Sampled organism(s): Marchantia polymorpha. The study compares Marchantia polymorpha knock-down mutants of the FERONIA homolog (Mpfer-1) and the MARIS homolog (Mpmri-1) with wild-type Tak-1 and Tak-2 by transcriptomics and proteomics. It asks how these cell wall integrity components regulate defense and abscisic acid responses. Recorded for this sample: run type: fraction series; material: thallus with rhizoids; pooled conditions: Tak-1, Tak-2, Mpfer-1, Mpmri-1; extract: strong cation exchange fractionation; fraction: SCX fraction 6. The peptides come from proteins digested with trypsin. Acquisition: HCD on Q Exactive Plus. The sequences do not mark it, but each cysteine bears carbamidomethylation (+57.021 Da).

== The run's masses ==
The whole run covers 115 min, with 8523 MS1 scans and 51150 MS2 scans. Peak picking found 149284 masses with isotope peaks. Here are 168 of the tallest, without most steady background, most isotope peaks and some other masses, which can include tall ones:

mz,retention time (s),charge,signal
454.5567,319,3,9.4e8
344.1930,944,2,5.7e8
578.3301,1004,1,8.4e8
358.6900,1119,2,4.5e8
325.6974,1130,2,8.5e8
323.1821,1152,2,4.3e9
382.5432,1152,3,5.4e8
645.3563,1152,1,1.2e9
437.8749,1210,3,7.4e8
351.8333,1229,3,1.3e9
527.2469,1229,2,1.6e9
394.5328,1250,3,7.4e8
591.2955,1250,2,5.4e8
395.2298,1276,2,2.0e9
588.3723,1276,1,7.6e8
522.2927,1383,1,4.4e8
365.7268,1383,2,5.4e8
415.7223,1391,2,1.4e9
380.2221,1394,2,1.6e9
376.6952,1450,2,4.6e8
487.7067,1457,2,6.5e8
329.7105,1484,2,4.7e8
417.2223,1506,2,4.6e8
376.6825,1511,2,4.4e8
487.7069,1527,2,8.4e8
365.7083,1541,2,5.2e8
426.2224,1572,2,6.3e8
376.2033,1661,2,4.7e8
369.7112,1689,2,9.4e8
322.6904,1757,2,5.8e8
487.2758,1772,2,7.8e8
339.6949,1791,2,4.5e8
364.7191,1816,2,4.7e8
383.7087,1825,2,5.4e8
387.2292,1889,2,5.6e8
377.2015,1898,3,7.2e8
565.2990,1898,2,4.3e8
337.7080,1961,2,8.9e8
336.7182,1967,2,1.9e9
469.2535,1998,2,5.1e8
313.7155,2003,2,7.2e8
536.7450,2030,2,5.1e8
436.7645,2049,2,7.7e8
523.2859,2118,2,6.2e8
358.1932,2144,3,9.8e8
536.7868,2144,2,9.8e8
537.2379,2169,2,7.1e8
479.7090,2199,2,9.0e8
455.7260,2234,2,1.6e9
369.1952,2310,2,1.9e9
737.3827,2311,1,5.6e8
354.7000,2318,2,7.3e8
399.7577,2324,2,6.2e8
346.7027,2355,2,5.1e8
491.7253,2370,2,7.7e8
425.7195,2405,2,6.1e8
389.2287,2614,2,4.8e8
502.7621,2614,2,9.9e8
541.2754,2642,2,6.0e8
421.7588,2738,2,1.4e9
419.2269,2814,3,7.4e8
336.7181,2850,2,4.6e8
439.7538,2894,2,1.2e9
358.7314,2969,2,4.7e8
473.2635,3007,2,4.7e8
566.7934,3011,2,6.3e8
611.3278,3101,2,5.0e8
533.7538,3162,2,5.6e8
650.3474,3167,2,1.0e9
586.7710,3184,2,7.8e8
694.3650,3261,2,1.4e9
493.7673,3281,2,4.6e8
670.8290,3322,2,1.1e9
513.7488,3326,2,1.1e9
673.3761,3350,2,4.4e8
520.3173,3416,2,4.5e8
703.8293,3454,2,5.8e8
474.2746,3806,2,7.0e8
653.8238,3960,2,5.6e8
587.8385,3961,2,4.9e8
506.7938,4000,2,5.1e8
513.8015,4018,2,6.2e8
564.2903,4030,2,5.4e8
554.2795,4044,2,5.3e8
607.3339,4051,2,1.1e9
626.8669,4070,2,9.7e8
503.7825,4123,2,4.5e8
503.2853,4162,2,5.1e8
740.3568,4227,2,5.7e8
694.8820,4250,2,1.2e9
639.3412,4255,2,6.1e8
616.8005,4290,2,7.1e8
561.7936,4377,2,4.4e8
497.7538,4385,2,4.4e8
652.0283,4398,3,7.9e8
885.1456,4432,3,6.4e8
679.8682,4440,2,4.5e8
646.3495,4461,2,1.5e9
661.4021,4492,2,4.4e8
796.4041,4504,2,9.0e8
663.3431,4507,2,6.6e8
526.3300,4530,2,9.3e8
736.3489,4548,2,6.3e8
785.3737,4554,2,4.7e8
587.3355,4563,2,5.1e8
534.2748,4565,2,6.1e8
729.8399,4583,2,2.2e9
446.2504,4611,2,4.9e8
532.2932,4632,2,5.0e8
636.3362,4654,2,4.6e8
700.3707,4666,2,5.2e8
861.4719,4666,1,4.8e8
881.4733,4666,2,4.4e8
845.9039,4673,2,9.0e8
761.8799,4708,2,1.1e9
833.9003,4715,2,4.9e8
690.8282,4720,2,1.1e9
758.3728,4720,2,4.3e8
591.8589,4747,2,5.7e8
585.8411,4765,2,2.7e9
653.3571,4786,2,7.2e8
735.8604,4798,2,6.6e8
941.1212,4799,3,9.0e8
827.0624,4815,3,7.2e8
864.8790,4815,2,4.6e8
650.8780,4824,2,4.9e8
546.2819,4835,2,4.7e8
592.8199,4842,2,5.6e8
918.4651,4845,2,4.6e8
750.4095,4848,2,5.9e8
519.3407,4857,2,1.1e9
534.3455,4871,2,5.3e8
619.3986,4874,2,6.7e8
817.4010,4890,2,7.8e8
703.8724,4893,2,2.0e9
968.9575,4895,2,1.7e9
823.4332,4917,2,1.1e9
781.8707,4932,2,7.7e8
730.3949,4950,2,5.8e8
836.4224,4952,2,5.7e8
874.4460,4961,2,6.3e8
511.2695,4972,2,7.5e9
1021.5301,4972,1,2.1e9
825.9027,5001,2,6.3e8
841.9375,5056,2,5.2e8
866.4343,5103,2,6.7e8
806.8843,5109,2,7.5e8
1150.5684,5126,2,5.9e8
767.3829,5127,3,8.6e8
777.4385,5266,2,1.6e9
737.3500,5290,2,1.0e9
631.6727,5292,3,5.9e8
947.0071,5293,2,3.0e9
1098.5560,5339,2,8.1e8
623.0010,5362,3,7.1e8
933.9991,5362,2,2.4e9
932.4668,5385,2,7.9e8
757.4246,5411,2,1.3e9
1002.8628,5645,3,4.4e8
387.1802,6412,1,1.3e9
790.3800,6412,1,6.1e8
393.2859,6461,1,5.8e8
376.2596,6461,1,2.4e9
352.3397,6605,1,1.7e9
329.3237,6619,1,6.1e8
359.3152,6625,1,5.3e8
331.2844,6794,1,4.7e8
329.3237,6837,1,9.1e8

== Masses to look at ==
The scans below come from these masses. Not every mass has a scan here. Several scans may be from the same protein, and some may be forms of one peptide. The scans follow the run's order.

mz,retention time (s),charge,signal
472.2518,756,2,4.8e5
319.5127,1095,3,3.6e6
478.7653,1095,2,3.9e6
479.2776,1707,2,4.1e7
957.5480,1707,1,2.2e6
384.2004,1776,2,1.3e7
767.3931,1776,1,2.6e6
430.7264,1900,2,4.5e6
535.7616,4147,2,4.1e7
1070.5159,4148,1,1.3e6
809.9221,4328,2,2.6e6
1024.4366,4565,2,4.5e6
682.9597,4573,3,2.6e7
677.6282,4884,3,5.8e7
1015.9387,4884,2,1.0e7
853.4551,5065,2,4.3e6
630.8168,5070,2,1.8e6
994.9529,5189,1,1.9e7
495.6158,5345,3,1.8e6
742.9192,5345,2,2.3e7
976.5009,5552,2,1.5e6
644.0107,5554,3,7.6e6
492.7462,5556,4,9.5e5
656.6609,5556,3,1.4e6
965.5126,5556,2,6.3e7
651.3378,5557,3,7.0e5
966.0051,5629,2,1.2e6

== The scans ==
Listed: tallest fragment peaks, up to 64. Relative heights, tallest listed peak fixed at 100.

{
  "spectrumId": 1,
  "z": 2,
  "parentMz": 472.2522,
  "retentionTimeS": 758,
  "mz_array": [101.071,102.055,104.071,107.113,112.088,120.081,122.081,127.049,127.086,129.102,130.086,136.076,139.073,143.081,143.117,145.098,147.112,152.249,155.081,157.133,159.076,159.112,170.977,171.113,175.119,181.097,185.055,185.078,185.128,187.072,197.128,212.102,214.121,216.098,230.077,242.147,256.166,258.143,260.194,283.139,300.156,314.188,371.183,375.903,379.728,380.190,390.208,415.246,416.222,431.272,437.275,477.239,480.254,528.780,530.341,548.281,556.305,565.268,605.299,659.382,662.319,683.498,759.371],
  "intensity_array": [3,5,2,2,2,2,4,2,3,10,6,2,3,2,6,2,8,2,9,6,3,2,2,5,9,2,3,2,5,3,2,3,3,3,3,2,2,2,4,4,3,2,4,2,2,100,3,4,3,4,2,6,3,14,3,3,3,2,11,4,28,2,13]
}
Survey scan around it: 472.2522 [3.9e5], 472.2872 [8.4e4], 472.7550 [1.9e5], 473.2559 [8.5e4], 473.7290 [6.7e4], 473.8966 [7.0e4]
Likeliest peptide: IAPGGASGASR
Conf.: 99%
Assigned peaks: {"immonium R-NH3": 112.088, "internal-PG-CO": 127.086, "internal-PG": 155.081, "a2": 157.133, "internal-AS": 159.076, "y1": 175.119, "b2": 185.128, "internal-PGG": 212.102, "internal-GAS": 216.098, "internal-APGG": 283.139, "y9-H2O^2": 371.183, "y9^2": 380.190, "y4": 390.208, "y5": 477.239, "y6": 548.281, "y7": 605.299, "y8": 662.319, "y9": 759.371}

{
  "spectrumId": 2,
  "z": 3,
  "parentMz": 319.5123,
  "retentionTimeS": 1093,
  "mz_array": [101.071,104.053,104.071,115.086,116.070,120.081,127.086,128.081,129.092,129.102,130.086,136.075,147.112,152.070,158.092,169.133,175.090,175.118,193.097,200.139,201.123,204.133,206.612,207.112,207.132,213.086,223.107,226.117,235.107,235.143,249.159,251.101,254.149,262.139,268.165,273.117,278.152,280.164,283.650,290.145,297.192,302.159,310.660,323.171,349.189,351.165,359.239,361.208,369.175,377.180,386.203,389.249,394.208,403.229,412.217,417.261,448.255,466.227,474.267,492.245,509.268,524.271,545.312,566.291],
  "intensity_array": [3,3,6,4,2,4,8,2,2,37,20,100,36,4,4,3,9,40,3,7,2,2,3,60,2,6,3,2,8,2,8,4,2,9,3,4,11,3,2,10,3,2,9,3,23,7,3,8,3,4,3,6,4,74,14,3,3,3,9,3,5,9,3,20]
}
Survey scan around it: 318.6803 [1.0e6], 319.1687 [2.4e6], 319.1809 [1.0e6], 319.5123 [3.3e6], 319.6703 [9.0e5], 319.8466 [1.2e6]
Likeliest peptide: AKPDPVAMK
Conf.: 99%
Assigned peaks: {"immonium M": 104.053, "y1-H2O": 129.102, "y1-NH3": 130.086, "y1": 147.112, "b2": 200.139, "b4^2": 206.612, "internal-PVA": 268.165, "y2": 278.152, "b3-NH3": 280.164, "b3": 297.192, "y3": 349.189, "b4-H2O": 394.208, "b4": 412.217, "y4": 448.255, "b5-NH3": 492.245, "b5": 509.268, "y5": 545.312}

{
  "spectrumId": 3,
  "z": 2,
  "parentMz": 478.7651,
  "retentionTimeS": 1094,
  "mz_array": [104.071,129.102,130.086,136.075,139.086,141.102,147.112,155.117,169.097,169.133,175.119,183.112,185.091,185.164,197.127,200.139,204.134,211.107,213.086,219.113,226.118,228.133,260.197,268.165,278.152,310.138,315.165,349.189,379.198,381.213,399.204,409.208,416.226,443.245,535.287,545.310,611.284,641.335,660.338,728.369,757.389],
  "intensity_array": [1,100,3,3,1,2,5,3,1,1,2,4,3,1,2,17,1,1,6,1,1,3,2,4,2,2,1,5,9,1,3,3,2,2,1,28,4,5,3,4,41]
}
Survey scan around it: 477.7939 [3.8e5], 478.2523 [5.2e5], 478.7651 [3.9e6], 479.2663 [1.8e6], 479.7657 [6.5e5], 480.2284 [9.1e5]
The same neutral mass as scan 2, in a different charge state and at about the same time. Recurring here: that scan's b2, y1, y2, y3 and y5.
Likeliest peptide: AKPDPVAMK
Conf.: 99%
Assigned peaks: {"y1-H2O": 129.102, "y1-NH3": 130.086, "y1": 147.112, "internal-PV-CO": 169.133, "b2-NH3": 183.112, "internal-PD-CO": 185.091, "internal-PV": 197.127, "b2": 200.139, "internal-PD": 213.086, "internal-PVA": 268.165, "y2": 278.152, "internal-PDP": 310.138, "y3": 349.189, "y7^2": 379.198, "internal-PVAM": 399.204, "internal-PDPV": 409.208, "y8^2": 443.245, "y5": 545.310, "internal-PDPVAM": 611.284, "y6": 660.338, "y7": 757.389}

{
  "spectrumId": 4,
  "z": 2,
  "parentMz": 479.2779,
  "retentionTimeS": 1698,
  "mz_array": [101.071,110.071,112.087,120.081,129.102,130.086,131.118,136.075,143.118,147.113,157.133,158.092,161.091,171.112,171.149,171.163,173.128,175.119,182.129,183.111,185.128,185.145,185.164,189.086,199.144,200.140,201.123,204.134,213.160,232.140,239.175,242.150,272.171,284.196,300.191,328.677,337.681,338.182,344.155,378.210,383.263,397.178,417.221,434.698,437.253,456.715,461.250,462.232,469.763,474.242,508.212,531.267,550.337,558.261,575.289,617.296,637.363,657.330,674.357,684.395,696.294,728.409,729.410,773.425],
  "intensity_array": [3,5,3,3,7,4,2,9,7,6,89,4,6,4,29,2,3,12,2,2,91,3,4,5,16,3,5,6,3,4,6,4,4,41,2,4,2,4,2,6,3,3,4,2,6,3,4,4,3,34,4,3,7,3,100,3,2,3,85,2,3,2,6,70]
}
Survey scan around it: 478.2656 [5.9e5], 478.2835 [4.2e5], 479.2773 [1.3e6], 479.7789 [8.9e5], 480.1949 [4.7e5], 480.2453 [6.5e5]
Likeliest peptide: AIVVTGNAGR
Conf.: 99%
Assigned peaks: {"immonium R-NH3": 112.087, "a2": 157.133, "y1-NH3": 158.092, "internal-VV-CO": 171.149, "internal-VT-CO": 173.128, "y1": 175.119, "internal-VT-H2O": 183.111, "b2": 185.128, "internal-IV-CO": 185.164, "internal-VV": 199.144, "internal-VT": 201.123, "internal-IV": 213.160, "y2": 232.140, "b3": 284.196, "internal-VVT": 300.191, "y7-H2O^2": 328.677, "y7^2": 337.681, "internal-TGNA": 344.155, "y8-H2O^2": 378.210, "b4": 383.263, "y4": 417.221, "y5": 474.242, "y6-NH3": 558.261, "y6": 575.289, "b7-H2O": 637.363, "y7-NH3": 657.330, "y7": 674.357, "y8": 773.425}

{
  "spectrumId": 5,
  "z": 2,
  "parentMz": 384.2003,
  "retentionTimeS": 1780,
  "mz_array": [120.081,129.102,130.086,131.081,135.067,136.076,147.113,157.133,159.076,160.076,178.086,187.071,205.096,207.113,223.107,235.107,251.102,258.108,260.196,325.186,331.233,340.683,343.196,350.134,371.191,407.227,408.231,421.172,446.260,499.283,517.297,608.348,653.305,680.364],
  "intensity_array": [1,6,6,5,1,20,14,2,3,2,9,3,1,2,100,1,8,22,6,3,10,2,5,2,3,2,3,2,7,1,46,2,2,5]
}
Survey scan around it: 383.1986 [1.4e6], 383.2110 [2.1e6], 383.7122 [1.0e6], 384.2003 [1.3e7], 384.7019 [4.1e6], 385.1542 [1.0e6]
Likeliest peptide: SYADAIK
Conf.: 99%
Assigned peaks: {"y1-H2O": 129.102, "y1-NH3": 130.086, "immonium Y": 136.076, "y1": 147.113, "internal-AD-CO": 159.076, "internal-AD": 187.071, "internal-YA-CO": 207.113, "a2": 223.107, "internal-YA": 235.107, "b2": 251.102, "internal-ADA": 258.108, "y2": 260.196, "y3": 331.233, "y6^2": 340.683, "internal-YAD": 350.134, "internal-ADAI": 371.191, "internal-YADA": 421.172, "y4": 446.260, "y5-H2O": 499.283, "y5": 517.297, "y6": 680.364}

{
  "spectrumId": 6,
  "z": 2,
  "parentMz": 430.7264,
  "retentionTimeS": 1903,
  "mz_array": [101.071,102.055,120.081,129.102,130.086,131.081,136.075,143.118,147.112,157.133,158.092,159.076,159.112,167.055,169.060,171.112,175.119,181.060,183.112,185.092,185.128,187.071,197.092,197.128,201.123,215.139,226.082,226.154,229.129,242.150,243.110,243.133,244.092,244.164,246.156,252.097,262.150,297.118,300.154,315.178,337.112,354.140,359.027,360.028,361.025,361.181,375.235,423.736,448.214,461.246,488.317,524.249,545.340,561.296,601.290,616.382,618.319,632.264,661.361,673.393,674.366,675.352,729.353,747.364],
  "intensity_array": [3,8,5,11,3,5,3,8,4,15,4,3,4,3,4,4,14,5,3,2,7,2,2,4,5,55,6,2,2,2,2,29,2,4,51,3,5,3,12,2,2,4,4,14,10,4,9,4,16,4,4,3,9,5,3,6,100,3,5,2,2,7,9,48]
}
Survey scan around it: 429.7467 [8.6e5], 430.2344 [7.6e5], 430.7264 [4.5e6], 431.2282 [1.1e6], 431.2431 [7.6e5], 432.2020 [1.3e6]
Likeliest peptide: IEGLSDAR
Conf.: 75%
Alternative assignments: LEGLSDAR (20%)
Assigned peaks, assuming the first: {"immonium E": 102.055, "internal-GL-CO": 143.118, "y1-NH3": 158.092, "internal-EG-CO": 159.076, "internal-EG-H2O": 169.060, "internal-GL": 171.112, "y1": 175.119, "internal-LS-H2O": 183.112, "internal-EG": 187.071, "internal-LS": 201.123, "a2": 215.139, "y2-NH3": 229.129, "b2": 243.133, "y2": 246.156, "b3": 300.154, "y3": 361.181, "y4": 448.214, "y5": 561.296, "y6-NH3": 601.290, "y6": 618.319, "y7-H2O": 729.353, "y7": 747.364}

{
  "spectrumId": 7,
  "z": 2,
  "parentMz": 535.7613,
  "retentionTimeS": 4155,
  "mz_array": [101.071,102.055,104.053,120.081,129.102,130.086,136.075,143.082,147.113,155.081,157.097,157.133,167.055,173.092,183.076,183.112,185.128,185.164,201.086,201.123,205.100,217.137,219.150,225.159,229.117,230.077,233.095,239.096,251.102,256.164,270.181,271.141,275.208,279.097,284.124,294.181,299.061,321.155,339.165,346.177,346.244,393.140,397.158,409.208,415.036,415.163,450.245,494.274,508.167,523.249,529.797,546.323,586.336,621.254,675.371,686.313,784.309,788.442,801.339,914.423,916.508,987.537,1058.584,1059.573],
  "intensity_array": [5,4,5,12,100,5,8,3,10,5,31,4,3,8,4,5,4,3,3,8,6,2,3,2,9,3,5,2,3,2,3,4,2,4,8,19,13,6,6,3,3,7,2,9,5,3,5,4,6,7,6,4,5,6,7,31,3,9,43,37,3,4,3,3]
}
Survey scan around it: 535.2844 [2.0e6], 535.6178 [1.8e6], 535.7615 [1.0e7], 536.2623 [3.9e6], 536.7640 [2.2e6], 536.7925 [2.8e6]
Likeliest peptide: GVLDYNDFK
Conf.: 99%
Assigned peaks: {"immonium F": 120.081, "a2": 129.102, "y1-NH3": 130.086, "immonium Y": 136.075, "y1": 147.113, "b2": 157.097, "internal-LD-CO": 201.123, "internal-LD": 229.117, "internal-ND": 230.077, "internal-DY-CO": 251.102, "b3": 270.181, "internal-DY": 279.097, "y2": 294.181, "internal-DYN": 393.140, "y3": 409.208, "internal-DYND": 508.167, "y4": 523.249, "y5": 686.313, "y6-NH3": 784.309, "y6": 801.339, "y7": 914.423}

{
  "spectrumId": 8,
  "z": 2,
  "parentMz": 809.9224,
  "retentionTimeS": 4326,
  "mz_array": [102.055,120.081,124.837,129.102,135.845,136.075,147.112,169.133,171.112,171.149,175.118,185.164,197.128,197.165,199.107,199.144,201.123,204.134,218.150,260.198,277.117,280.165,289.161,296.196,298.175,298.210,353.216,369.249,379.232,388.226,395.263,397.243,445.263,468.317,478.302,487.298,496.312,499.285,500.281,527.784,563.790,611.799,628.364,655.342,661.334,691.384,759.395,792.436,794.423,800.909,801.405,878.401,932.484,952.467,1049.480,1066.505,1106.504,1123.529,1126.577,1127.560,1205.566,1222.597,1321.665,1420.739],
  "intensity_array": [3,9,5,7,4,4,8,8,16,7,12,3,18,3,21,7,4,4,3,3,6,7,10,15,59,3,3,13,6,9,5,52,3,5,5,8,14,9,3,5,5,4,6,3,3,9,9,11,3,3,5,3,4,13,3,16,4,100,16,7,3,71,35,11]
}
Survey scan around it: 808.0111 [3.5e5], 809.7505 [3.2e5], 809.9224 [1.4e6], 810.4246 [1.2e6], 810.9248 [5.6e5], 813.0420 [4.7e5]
Likeliest peptide: TPVVVGNCTGFVVNR
Conf.: 99%
Assigned peaks: {"immonium F": 120.081, "internal-PV-CO": 169.133, "a2": 171.112, "internal-VV-CO": 171.149, "y1": 175.118, "internal-PV": 197.128, "b2": 199.107, "internal-VV": 199.144, "b3-H2O": 280.165, "y2": 289.161, "internal-PVV": 296.196, "b3": 298.175, "internal-VVV": 298.210, "a4": 369.249, "b4-H2O": 379.232, "y3": 388.226, "internal-PVVV": 395.263, "b4": 397.243, "a5": 468.317, "b5-H2O": 478.302, "y4": 487.298, "b5": 496.312, "y11^2": 611.799, "y12^2": 661.334, "y6": 691.384, "y14^2": 759.395, "y7": 792.436, "precursor-H2O^2": 800.909, "precursor-NH3^2": 801.405, "y8": 952.467, "y9-NH3": 1049.480, "y9": 1066.505, "y10-NH3": 1106.504, "y10": 1123.529, "y11-NH3": 1205.566, "y11": 1222.597, "y12": 1321.665, "y13": 1420.739}

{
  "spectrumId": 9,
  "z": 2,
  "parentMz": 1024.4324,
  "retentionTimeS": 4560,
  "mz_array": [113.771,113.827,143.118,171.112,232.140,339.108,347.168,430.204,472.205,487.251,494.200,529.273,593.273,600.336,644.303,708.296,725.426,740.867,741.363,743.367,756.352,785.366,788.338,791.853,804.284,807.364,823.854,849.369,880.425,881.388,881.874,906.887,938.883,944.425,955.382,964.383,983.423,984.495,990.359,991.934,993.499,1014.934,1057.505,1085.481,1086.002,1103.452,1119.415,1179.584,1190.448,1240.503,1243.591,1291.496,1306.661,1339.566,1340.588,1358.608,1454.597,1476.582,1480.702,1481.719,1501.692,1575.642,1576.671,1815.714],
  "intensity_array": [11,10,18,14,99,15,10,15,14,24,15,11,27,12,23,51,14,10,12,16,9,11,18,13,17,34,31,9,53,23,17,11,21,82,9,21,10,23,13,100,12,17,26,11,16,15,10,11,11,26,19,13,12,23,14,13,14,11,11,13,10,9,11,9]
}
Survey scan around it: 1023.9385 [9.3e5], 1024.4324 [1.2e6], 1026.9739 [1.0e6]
Likeliest peptide: AVDDAGCDWIHVDVM(+15.99)DGR isolated at M+1
Conf.: 90%
Assigned peaks: {"a2": 143.118, "b2": 171.112, "y2": 232.140, "y3": 347.168, "y4-CH4SO": 430.204, "b5": 472.205, "y4": 494.200, "y5-CH4SO": 529.273, "y5": 593.273, "y6-CH4SO": 644.303, "y6": 708.296, "y7-CH4SO": 743.367, "y13^2": 788.338, "y14-CH4SO^2": 791.853, "b8": 804.284, "y7": 807.364, "y14^2": 823.854, "y8-CH4SO": 880.425, "y16-CH4SO^2": 906.887, "y16^2": 938.883, "y8": 944.425, "b9": 990.359, "precursor-CH4SO^2": 991.934, "precursor-H2O^2": 1014.934, "y9": 1057.505, "b10": 1103.452, "y10-CH4SO": 1179.584, "b11": 1240.503, "y10": 1243.591, "b12": 1339.566, "y11-H2O": 1340.588, "y11": 1358.608, "b13": 1454.597, "b16": 1815.714}

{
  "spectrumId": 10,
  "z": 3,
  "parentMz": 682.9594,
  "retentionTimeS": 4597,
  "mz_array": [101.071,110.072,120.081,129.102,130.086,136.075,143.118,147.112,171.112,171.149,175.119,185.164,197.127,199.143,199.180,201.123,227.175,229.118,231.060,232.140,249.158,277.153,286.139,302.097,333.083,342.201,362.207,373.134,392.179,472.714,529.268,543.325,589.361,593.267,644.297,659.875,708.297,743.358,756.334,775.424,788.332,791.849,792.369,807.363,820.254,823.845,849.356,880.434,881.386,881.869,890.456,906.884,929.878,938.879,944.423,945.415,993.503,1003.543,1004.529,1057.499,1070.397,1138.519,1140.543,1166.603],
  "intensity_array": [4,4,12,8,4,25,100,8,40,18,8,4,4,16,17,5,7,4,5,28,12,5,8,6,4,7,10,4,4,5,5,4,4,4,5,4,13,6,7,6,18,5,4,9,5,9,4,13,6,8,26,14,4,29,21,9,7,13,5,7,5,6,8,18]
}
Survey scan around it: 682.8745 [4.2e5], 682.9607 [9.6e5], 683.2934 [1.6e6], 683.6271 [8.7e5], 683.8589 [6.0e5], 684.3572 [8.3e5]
Likeliest peptide: AVDDAGCDWIHVDVM(+15.99)DGR
Conf.: 99%
Assigned peaks: {"immonium H": 110.072, "a2": 143.118, "b2": 171.112, "y1": 175.119, "internal-DD": 231.060, "y2": 232.140, "b3": 286.139, "internal-DDA": 302.097, "internal-GCD": 333.083, "y8^2": 472.714, "y5-CH4SO": 529.268, "y5": 593.267, "y6-CH4SO": 644.297, "y6": 708.297, "y13-CH4SO^2": 756.334, "y13^2": 788.332, "y14-CH4SO^2": 791.849, "y7": 807.363, "y14^2": 823.845, "y16-CH4SO^2": 906.884, "y16-H2O^2": 929.878, "y16^2": 938.879, "y8": 944.423, "y9-CH4SO": 993.503, "y9": 1057.499}

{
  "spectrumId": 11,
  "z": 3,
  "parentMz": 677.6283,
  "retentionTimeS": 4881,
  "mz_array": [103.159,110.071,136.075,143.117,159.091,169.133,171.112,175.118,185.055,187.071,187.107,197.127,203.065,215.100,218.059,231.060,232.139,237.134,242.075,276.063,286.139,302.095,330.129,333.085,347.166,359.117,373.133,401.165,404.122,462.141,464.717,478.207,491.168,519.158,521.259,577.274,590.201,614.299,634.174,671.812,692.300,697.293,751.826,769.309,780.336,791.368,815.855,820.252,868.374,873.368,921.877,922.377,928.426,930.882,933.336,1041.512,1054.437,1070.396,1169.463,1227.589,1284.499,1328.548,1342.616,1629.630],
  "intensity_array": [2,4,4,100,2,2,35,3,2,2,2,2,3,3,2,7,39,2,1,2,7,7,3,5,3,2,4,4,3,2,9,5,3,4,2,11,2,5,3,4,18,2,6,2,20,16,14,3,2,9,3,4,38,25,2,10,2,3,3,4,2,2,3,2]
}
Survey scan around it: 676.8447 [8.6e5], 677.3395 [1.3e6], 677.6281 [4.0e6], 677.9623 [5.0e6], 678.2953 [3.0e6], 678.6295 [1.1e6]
Compared with scan 10, the neutral mass is about 15.99 Da lighter. Shared peaks include that scan's b2, b3, y1 and y2. Moved by the same mass, divided by the ion's charge: that scan's y5 to 577.274, y6 to 692.300, y7 to 791.368, y8 to 928.426, y8^2 to 464.717.
Likeliest peptide: AVDDAGCDWIHVDVMDGR
Conf.: 99%
Assigned peaks: {"immonium H": 110.071, "a2": 143.117, "immonium W": 159.091, "b2": 171.112, "y1": 175.118, "internal-DA": 187.071, "internal-VD-CO": 187.107, "internal-DD-CO": 203.065, "internal-VD": 215.100, "internal-GC": 218.059, "internal-DD": 231.060, "y2": 232.139, "internal-HV": 237.134, "internal-CD": 276.063, "b3": 286.139, "internal-DDA": 302.095, "internal-VDD": 330.129, "internal-GCD": 333.085, "y3": 347.166, "internal-DDAG": 359.117, "b4": 401.165, "internal-DAGC": 404.122, "internal-CDW": 462.141, "y8^2": 464.717, "y4": 478.207, "y9^2": 521.259, "y5": 577.274, "y10^2": 614.299, "y11^2": 671.812, "y6": 692.300, "y12^2": 751.826, "y13^2": 780.336, "y7": 791.368, "y14^2": 815.855, "y15^2": 873.368, "y16-H2O^2": 921.877, "y16-NH3^2": 922.377, "y8": 928.426, "y16^2": 930.882, "y9": 1041.512, "y10": 1227.589, "y11": 1342.616}

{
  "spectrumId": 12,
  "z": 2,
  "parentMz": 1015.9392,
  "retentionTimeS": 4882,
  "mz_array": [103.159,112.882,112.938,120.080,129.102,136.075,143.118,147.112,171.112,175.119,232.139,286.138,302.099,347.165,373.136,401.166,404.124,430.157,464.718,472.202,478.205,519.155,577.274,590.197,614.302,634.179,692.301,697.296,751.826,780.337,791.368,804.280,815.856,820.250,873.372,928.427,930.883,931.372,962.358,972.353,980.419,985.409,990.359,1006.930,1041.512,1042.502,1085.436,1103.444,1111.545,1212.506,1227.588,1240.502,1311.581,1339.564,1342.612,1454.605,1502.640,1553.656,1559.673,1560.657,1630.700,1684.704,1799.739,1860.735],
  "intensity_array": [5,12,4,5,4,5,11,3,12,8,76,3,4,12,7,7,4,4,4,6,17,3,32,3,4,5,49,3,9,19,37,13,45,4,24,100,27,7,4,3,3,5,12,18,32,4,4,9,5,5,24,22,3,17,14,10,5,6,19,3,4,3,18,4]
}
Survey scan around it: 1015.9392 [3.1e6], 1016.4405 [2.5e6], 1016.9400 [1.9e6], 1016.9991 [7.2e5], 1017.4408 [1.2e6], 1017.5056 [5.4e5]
The same neutral mass as scan 11, at another charge and at about the same time. The peaks in common include scan 11's y10, y10^2, y11, y12^2, y13^2, y14^2, y15^2 and y16^2.
Likeliest peptide: AVDDAGCDWIHVDVMDGR
Conf.: 99%
Assigned peaks: {"a2": 143.118, "b2": 171.112, "y1": 175.119, "y2": 232.139, "b3": 286.138, "internal-DDA": 302.099, "y3": 347.165, "b4": 401.166, "internal-DAGC": 404.124, "b5": 472.202, "y4": 478.205, "y5": 577.274, "y10^2": 614.302, "y6": 692.301, "y12^2": 751.826, "y13^2": 780.337, "y7": 791.368, "b8": 804.280, "y14^2": 815.856, "y15^2": 873.372, "y8": 928.427, "y16^2": 930.883, "a9": 962.358, "b9-H2O": 972.353, "y17^2": 980.419, "b9": 990.359, "precursor-H2O^2": 1006.930, "y9": 1041.512, "b10-H2O": 1085.436, "b10": 1103.444, "a11": 1212.506, "y10": 1227.588, "b11": 1240.502, "a12": 1311.581, "b12": 1339.564, "y11": 1342.612, "b13": 1454.605, "y12": 1502.640, "b14": 1553.656, "y13": 1559.673, "y14": 1630.700, "b15": 1684.704, "b16": 1799.739}

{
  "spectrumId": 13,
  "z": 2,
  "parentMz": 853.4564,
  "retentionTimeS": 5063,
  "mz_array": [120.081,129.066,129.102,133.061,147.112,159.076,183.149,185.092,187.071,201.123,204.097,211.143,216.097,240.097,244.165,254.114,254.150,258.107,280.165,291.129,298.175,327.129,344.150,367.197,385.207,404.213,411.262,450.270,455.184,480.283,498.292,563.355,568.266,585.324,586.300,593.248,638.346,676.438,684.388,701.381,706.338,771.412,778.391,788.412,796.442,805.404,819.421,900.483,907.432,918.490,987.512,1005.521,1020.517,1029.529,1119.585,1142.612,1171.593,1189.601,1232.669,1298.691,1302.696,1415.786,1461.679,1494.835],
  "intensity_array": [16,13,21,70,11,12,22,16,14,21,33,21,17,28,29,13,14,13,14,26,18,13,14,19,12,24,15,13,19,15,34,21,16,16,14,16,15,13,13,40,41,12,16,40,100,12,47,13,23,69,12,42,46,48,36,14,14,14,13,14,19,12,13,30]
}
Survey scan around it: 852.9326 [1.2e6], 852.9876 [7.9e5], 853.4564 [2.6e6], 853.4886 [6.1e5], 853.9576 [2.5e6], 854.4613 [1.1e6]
Likeliest peptide: FSKDDIIVSPSILSAN
Conf.: 99%
Assigned peaks: {"immonium F": 120.081, "y1": 133.061, "y2-NH3": 187.071, "y2": 204.097, "internal-PSI-H2O": 280.165, "y3": 291.129, "internal-PSI": 298.175, "internal-SPSI": 385.207, "y4": 404.213, "internal-PSIL": 411.262, "internal-PSILS": 498.292, "b11-H2O^2": 586.300, "y7": 701.381, "b6": 706.338, "y8": 788.412, "b7": 819.421, "b8-H2O": 900.483, "b8": 918.490, "b9-H2O": 987.512, "b9": 1005.521, "b11-H2O": 1171.593, "b11": 1189.601, "b12": 1302.696}

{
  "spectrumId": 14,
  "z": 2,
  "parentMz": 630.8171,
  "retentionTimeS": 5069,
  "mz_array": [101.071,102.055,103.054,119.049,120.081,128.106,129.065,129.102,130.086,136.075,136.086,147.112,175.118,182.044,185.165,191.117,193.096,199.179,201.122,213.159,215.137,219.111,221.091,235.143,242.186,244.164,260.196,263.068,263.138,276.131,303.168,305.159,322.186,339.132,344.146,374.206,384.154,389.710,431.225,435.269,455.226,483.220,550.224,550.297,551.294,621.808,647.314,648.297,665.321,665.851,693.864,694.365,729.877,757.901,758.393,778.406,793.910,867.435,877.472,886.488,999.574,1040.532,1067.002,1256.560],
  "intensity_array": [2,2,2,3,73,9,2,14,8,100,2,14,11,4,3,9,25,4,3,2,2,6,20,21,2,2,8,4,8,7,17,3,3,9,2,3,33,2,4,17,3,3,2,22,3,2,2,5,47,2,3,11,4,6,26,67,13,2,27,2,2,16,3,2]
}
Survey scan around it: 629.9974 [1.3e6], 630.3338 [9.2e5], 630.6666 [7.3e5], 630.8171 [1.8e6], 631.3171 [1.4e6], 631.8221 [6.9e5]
Likeliest peptide: GYYVLN(+0.98)DIFR
Conf.: 99%
Assigned peaks: {"immonium F": 120.081, "immonium Y": 136.075, "y1": 175.118, "internal-VL-CO": 185.165, "a2": 193.096, "internal-VL": 213.159, "b2": 221.091, "internal-YV-CO": 235.143, "internal-YV": 263.138, "y2-NH3": 305.159, "y2": 322.186, "internal-LN(+0.98)D": 344.146, "b3": 384.154, "y6^2": 389.710, "y3": 435.269, "a4": 455.226, "b4": 483.220, "y4": 550.297, "precursor-H2O^2": 621.808, "y5-H2O": 647.314, "y5-NH3": 648.297, "y5": 665.321, "y6": 778.406, "y7": 877.472, "y8": 1040.532}

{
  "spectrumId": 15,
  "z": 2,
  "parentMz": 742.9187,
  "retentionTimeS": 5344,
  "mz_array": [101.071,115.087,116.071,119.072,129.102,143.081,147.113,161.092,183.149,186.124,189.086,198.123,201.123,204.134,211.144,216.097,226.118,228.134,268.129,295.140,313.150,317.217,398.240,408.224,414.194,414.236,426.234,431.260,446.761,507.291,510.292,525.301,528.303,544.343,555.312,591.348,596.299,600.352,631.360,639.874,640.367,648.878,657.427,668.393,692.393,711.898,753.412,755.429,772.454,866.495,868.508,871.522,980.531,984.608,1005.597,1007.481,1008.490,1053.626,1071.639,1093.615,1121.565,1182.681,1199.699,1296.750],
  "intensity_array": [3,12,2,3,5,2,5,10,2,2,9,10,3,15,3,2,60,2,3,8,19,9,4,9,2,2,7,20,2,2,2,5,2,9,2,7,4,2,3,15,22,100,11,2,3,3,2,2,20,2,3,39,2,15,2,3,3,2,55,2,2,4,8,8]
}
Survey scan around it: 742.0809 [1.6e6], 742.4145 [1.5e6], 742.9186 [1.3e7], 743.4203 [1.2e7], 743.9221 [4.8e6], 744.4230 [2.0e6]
Likeliest peptide: TSPQSIVDLINLGK
Conf.: 99%
Assigned peaks: {"immonium Q": 101.071, "y1-H2O": 129.102, "y1": 147.113, "a2": 161.092, "y2-H2O": 186.124, "b2": 189.086, "internal-PQ-CO": 198.123, "internal-SI": 201.123, "y2": 204.134, "internal-QS": 216.097, "internal-PQ": 226.118, "internal-IN": 228.134, "b3-H2O": 268.129, "internal-SPQ-H2O": 295.140, "internal-SPQ": 313.150, "y3": 317.217, "internal-INLG": 398.240, "b4": 414.194, "y4-NH3": 414.236, "internal-PQSI": 426.234, "y4": 431.260, "internal-PQSIV": 525.301, "y5": 544.343, "y11-H2O^2": 591.348, "b6-H2O": 596.299, "y11^2": 600.352, "y12-H2O^2": 639.874, "y12-NH3^2": 640.367, "y12^2": 648.878, "y6": 657.427, "y13^2": 692.393, "y7-NH3": 755.429, "y7": 772.454, "y8": 871.522, "y9": 984.608, "y10-H2O": 1053.626, "y10": 1071.639, "y11": 1199.699, "y12": 1296.750}

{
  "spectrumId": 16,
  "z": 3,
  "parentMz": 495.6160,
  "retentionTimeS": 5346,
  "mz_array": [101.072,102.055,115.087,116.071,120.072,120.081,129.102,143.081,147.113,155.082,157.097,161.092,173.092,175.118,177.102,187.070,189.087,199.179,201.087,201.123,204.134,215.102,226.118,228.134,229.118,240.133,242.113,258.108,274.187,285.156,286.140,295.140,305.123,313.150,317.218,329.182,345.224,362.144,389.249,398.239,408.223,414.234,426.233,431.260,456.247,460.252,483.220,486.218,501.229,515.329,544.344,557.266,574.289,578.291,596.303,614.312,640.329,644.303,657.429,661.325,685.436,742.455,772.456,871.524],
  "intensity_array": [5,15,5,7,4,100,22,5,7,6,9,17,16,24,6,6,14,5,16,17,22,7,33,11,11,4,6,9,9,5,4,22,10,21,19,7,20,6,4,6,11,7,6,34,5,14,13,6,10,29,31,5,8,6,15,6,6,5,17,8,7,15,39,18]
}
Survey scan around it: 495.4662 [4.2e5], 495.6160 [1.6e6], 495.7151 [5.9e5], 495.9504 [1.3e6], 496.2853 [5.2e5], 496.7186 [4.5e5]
Same neutral mass as scan 15, at another charge and at about the same time. Shared peaks include that scan's y1, y2, y3, y4, y5, y6, y7 and y8.
Likeliest peptide: TSPQSIVDLINLGK
Conf.: 99%
Assigned peaks: {"immonium Q": 101.072, "y1-H2O": 129.102, "y1": 147.113, "a2": 161.092, "b2": 189.087, "y2": 204.134, "internal-NLG": 285.156, "b3": 286.140, "internal-SPQ-H2O": 295.140, "internal-SPQ": 313.150, "y3": 317.218, "internal-QSI": 329.182, "internal-INLG": 398.239, "y4-NH3": 414.234, "internal-PQSI": 426.233, "y4": 431.260, "internal-DLIN": 456.247, "b5-H2O": 483.220, "b5": 501.229, "y5": 544.344, "b6-H2O": 596.303, "b6": 614.312, "internal-PQSIVD": 640.329, "y6": 657.429, "y7": 772.456, "y8": 871.524}

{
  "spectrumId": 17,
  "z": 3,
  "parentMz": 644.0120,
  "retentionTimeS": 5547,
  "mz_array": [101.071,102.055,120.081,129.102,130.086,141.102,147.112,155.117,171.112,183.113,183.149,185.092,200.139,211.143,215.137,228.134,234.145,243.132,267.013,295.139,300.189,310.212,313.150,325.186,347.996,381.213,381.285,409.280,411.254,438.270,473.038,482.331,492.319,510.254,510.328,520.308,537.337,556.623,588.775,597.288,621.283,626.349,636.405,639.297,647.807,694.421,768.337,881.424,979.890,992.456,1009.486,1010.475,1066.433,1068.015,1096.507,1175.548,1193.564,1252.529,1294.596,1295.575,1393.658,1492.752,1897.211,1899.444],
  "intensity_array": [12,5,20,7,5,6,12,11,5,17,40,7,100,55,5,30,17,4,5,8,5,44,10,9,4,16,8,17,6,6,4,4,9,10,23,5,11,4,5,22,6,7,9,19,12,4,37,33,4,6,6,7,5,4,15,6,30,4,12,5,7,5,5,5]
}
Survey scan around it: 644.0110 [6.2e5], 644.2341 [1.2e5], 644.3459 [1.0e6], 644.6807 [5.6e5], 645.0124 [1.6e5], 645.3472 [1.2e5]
Likeliest peptide: NLPIVVTPSQLEEEFSK
Conf.: 99%
Assigned peaks: {"immonium Q": 101.071, "immonium E": 102.055, "immonium F": 120.081, "y1-H2O": 129.102, "y1-NH3": 130.086, "y1": 147.112, "internal-LP-CO": 183.149, "internal-PS": 185.092, "a2": 200.139, "internal-LP": 211.143, "internal-LE-CO": 215.137, "b2": 228.134, "y2": 234.145, "internal-LE": 243.132, "internal-PSQ-H2O": 295.139, "internal-VVT": 300.189, "internal-PIV": 310.212, "internal-PSQ": 313.150, "b3": 325.186, "y3": 381.213, "internal-PIVV": 409.280, "b4": 438.270, "y4": 510.254, "internal-PIVVT": 510.328, "b5-NH3": 520.308, "b5": 537.337, "y10-NH3^2": 588.775, "y10^2": 597.288, "y5-H2O": 621.283, "b6": 636.405, "y5": 639.297, "y11^2": 647.807, "y6": 768.337, "y7": 881.424, "y8-NH3": 992.456, "y8": 1009.486, "y9": 1096.507, "y10-H2O": 1175.548, "y10": 1193.564, "y11": 1294.596, "y13": 1492.752}

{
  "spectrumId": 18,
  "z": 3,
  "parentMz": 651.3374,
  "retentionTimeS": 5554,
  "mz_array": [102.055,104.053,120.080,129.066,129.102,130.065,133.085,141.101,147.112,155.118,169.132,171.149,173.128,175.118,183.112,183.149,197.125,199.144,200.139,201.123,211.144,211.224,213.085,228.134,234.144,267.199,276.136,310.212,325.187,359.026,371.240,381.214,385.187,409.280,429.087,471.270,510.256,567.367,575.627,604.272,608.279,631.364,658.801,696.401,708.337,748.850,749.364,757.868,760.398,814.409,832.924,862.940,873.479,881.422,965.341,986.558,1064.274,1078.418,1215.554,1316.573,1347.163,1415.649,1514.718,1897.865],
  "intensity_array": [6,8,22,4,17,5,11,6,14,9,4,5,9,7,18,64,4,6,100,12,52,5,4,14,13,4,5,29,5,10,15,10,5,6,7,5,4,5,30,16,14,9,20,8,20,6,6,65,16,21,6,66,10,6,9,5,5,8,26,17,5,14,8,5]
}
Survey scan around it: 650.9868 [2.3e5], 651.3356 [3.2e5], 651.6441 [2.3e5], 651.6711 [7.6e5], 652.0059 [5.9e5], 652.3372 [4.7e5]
Compared with scan 17, the neutral mass is about 21.98 Da heavier. The peaks in common include that scan's b2, b3, y1, y2, y3 and y4. Shifted by that mass, divided by the ion's charge: scan 17's y10 to 1215.554, y10^2 to 608.279, y11^2 to 658.801, y13 to 1514.718.
Likeliest peptide: NLPIVVTPSQLEEEFSK plus a sodium ion in place of a proton (+21.982 Da), site not determined
Conf.: 90%
Assigned peaks: {"immonium E": 102.055, "immonium F": 120.080, "y1-H2O": 129.102, "y1": 147.112, "internal-VV-CO": 171.149, "internal-VT-CO": 173.128, "internal-VT-H2O": 183.112, "internal-LP-CO": 183.149, "internal-VV": 199.144, "a2": 200.139, "internal-VT": 201.123, "internal-LP": 211.144, "b2": 228.134, "y2": 234.144, "internal-PIV": 310.212, "b3": 325.187, "y3": 381.214, "internal-PIVV": 409.280, "y4": 510.256, "y15^3": 575.627, "y10^2": 608.279, "y11^2": 658.801, "y12^2": 708.337, "y13-NH3^2": 749.364, "y13^2": 757.868, "y14^2": 814.409, "y15^2": 862.940, "y10": 1215.554, "y12": 1415.649, "y13": 1514.718}

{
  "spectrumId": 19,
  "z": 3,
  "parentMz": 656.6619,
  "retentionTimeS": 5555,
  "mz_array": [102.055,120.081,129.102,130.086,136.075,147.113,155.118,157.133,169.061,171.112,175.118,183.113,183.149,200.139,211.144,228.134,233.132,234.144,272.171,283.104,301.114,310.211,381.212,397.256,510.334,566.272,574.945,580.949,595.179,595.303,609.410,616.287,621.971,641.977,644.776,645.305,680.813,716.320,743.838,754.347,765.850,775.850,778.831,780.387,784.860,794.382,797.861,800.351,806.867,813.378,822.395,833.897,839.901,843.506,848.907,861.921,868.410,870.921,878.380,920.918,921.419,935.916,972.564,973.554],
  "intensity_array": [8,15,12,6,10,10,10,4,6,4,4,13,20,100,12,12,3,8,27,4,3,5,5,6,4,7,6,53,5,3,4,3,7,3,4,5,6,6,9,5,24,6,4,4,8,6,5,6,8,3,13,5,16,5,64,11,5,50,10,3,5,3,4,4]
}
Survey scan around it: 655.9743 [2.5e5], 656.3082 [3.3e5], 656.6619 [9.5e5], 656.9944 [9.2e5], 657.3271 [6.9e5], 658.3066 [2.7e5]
Likeliest peptide: NLPIVVTPSQLEEEFSK, carrying a potassium ion in place of a proton (+37.956 Da) at an undetermined site
Conf.: 40%
Assigned peaks: {"immonium E": 102.055, "immonium F": 120.081, "y1-H2O": 129.102, "y1-NH3": 130.086, "y1": 147.113, "a2": 200.139, "b2": 228.134, "y2": 234.144, "internal-PIV": 310.211, "y3": 381.212, "y15^3": 580.949, "y12^2": 716.320, "y13^2": 765.850, "y14^2": 822.395, "y15-H2O^2": 861.921, "y15^2": 870.921}

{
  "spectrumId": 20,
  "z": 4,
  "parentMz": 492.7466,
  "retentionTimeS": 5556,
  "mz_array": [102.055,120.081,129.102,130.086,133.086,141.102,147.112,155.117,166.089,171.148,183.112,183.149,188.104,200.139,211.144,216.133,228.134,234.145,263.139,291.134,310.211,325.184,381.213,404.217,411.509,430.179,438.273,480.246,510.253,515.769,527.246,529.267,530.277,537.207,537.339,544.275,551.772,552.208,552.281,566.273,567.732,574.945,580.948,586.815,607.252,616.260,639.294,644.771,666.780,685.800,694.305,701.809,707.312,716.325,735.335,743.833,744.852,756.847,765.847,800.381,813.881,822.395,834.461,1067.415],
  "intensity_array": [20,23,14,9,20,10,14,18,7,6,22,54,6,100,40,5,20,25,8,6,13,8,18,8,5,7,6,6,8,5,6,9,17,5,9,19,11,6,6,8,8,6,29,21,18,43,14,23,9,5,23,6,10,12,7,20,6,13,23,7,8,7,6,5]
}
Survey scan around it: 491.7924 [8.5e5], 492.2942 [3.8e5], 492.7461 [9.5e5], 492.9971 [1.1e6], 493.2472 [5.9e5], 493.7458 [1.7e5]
Relative to scan 17, this peptide measures about 37.94 Da heavier. The peaks in common include scan 17's b3, b4, b5, y1, y2, y3, y4 and y5. Moved by the same mass, divided by the ion's charge: scan 17's y10^2 to 616.260, y11^2 to 666.780.
Likeliest peptide: NLPIVVTPSQLEEEFSK, carrying a calcium ion in place of two protons (+37.947 Da) at an undetermined site
Conf.: 90%
Assigned peaks: {"immonium E": 102.055, "immonium F": 120.081, "y1-H2O": 129.102, "y1-NH3": 130.086, "y1": 147.112, "internal-LP-CO": 183.149, "a2": 200.139, "internal-LP": 211.144, "y2-H2O": 216.133, "b2": 228.134, "y2": 234.145, "internal-PIV": 310.211, "b3": 325.184, "y3": 381.213, "b4": 438.273, "y4": 510.253, "b5": 537.339, "y9^2": 567.732, "y10-H2O^2": 607.252, "y10^2": 616.260, "y5": 639.294, "y11^2": 666.780, "y12-H2O^2": 707.312, "y12^2": 716.325, "y13-H2O^2": 756.847, "y13^2": 765.847, "y14-NH3^2": 813.881, "y14^2": 822.395}

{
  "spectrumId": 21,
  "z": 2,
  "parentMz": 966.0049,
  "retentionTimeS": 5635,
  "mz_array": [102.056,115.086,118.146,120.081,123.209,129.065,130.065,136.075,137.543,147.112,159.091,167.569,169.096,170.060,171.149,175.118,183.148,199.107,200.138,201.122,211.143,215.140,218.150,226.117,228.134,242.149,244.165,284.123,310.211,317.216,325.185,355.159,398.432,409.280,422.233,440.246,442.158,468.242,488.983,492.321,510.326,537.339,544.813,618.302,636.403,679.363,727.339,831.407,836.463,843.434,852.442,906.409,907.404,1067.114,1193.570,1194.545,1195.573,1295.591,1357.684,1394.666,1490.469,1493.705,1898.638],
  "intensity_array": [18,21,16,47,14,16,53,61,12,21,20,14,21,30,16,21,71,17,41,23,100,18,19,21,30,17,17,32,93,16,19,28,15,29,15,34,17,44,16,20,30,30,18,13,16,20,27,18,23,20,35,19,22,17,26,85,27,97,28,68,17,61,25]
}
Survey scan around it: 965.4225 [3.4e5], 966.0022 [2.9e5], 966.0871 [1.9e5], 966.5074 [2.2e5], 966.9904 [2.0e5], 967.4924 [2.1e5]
Relative to scan 17, this peptide measures about 0.98 Da heavier. Recurring here: scan 17's b2, b3, b5, b6 and y1. Moved by the same mass: scan 17's y10 to 1194.545, y11 to 1295.591.
Likeliest peptide: NLPIVVTPSQ(+0.98)LEEEFSK
Conf.: 70%
Assigned peaks: {"immonium E": 102.056, "immonium F": 120.081, "y1": 147.112, "a2": 200.138, "b2": 228.134, "internal-PIV": 310.211, "b3": 325.185, "internal-PIVV": 409.280, "internal-PIVVT": 510.326, "b5": 537.339, "b6": 636.403, "y15-H2O^2": 843.434, "y15^2": 852.442, "y10": 1194.545, "y11": 1295.591, "y12": 1394.666}

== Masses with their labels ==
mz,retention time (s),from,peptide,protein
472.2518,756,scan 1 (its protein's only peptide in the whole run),IAPGGASGASR,Uncharacterized protein (A0A176VGE2) (rests on one peptide)
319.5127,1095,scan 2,AKPDPVAMK,Uncharacterized protein (A0A176VXP9)
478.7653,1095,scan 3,AKPDPVAMK,Uncharacterized protein (A0A176VXP9)
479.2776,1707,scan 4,AIVVTGNAGR,Uncharacterized protein (A0A176VXP9)
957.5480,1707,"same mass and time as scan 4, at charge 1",AIVVTGNAGR,Uncharacterized protein (A0A176VXP9)
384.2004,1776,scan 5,SYADAIK,ribulose-phosphate 3-epimerase (A0A176WRD6)
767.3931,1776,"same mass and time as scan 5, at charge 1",SYADAIK,ribulose-phosphate 3-epimerase (A0A176WRD6)
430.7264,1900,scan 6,IEGLSDAR (I or L uncertain),Uncharacterized protein (A0A176VXP9)
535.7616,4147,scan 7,GVLDYNDFK,Uncharacterized protein (A0A176VXP9)
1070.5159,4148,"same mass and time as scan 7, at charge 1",GVLDYNDFK,Uncharacterized protein (A0A176VXP9)
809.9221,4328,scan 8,TPVVVGNCTGFVVNR,Uncharacterized protein (A0A176VXP9)
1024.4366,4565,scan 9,AVDDAGCDWIHVDVM(+15.99)DGR isolated at M+1,ribulose-phosphate 3-epimerase (A0A176WRD6)
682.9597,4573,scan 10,AVDDAGCDWIHVDVM(+15.99)DGR,ribulose-phosphate 3-epimerase (A0A176WRD6)
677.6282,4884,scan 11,AVDDAGCDWIHVDVMDGR,ribulose-phosphate 3-epimerase (A0A176WRD6)
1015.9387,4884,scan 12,AVDDAGCDWIHVDVMDGR,ribulose-phosphate 3-epimerase (A0A176WRD6)
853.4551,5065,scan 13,FSKDDIIVSPSILSAN,ribulose-phosphate 3-epimerase (A0A176WRD6)
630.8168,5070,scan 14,GYYVLN(+0.98)DIFR,NTF2 domain-containing protein (A0A176WNK1)
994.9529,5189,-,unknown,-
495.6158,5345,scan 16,TSPQSIVDLINLGK,Uncharacterized protein (A0A176VXP9)
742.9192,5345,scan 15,TSPQSIVDLINLGK,Uncharacterized protein (A0A176VXP9)
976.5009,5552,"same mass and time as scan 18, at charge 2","NLPIVVTPSQLEEEFSK, carrying a sodium ion in place of a proton (+21.982 Da) at an undetermined site",NTF2 domain-containing protein (A0A176WNK1)
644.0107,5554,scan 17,NLPIVVTPSQLEEEFSK,NTF2 domain-containing protein (A0A176WNK1)
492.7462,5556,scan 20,"NLPIVVTPSQLEEEFSK plus a calcium ion in place of two protons (+37.947 Da), site not determined",NTF2 domain-containing protein (A0A176WNK1)
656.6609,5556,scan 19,"NLPIVVTPSQLEEEFSK plus a potassium ion in place of a proton (+37.956 Da), site not determined (only a guess)","NTF2 domain-containing protein (A0A176WNK1), if the peptide is right"
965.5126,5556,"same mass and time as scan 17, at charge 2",NLPIVVTPSQLEEEFSK,NTF2 domain-containing protein (A0A176WNK1)
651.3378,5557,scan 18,"NLPIVVTPSQLEEEFSK and a sodium ion in place of a proton (+21.982 Da), position not fixed by the fragments",NTF2 domain-containing protein (A0A176WNK1)
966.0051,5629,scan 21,NLPIVVTPSQ(+0.98)LEEEFSK (uncertain),"NTF2 domain-containing protein (A0A176WNK1), if the peptide is right"

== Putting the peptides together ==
- Scans 2, 3, 4, 6, 7, 8, 15 and 16: 6 peptides of Uncharacterized protein (AXG93_3217s1810, A0A176VXP9). These scans cover residues 50-59, 216-223, 377-385, 463-476, 481-495 and 589-597 of its 817 residues.
- Scans 5, 9, 10, 11, 12 and 13: 3 peptides of ribulose-phosphate 3-epimerase (AXG93_763s1190, A0A176WRD6). These scans cover residues 242-257, 267-284 and 451-457 of its 470 residues.
- Scans 14, 17, 18 and 20: 2 peptides of NTF2 domain-containing protein (AXG93_1593s1500, A0A176WNK1). These scans cover residues 126-135 and 323-339 of its 523 residues. Scans 19 and 21 may belong here too.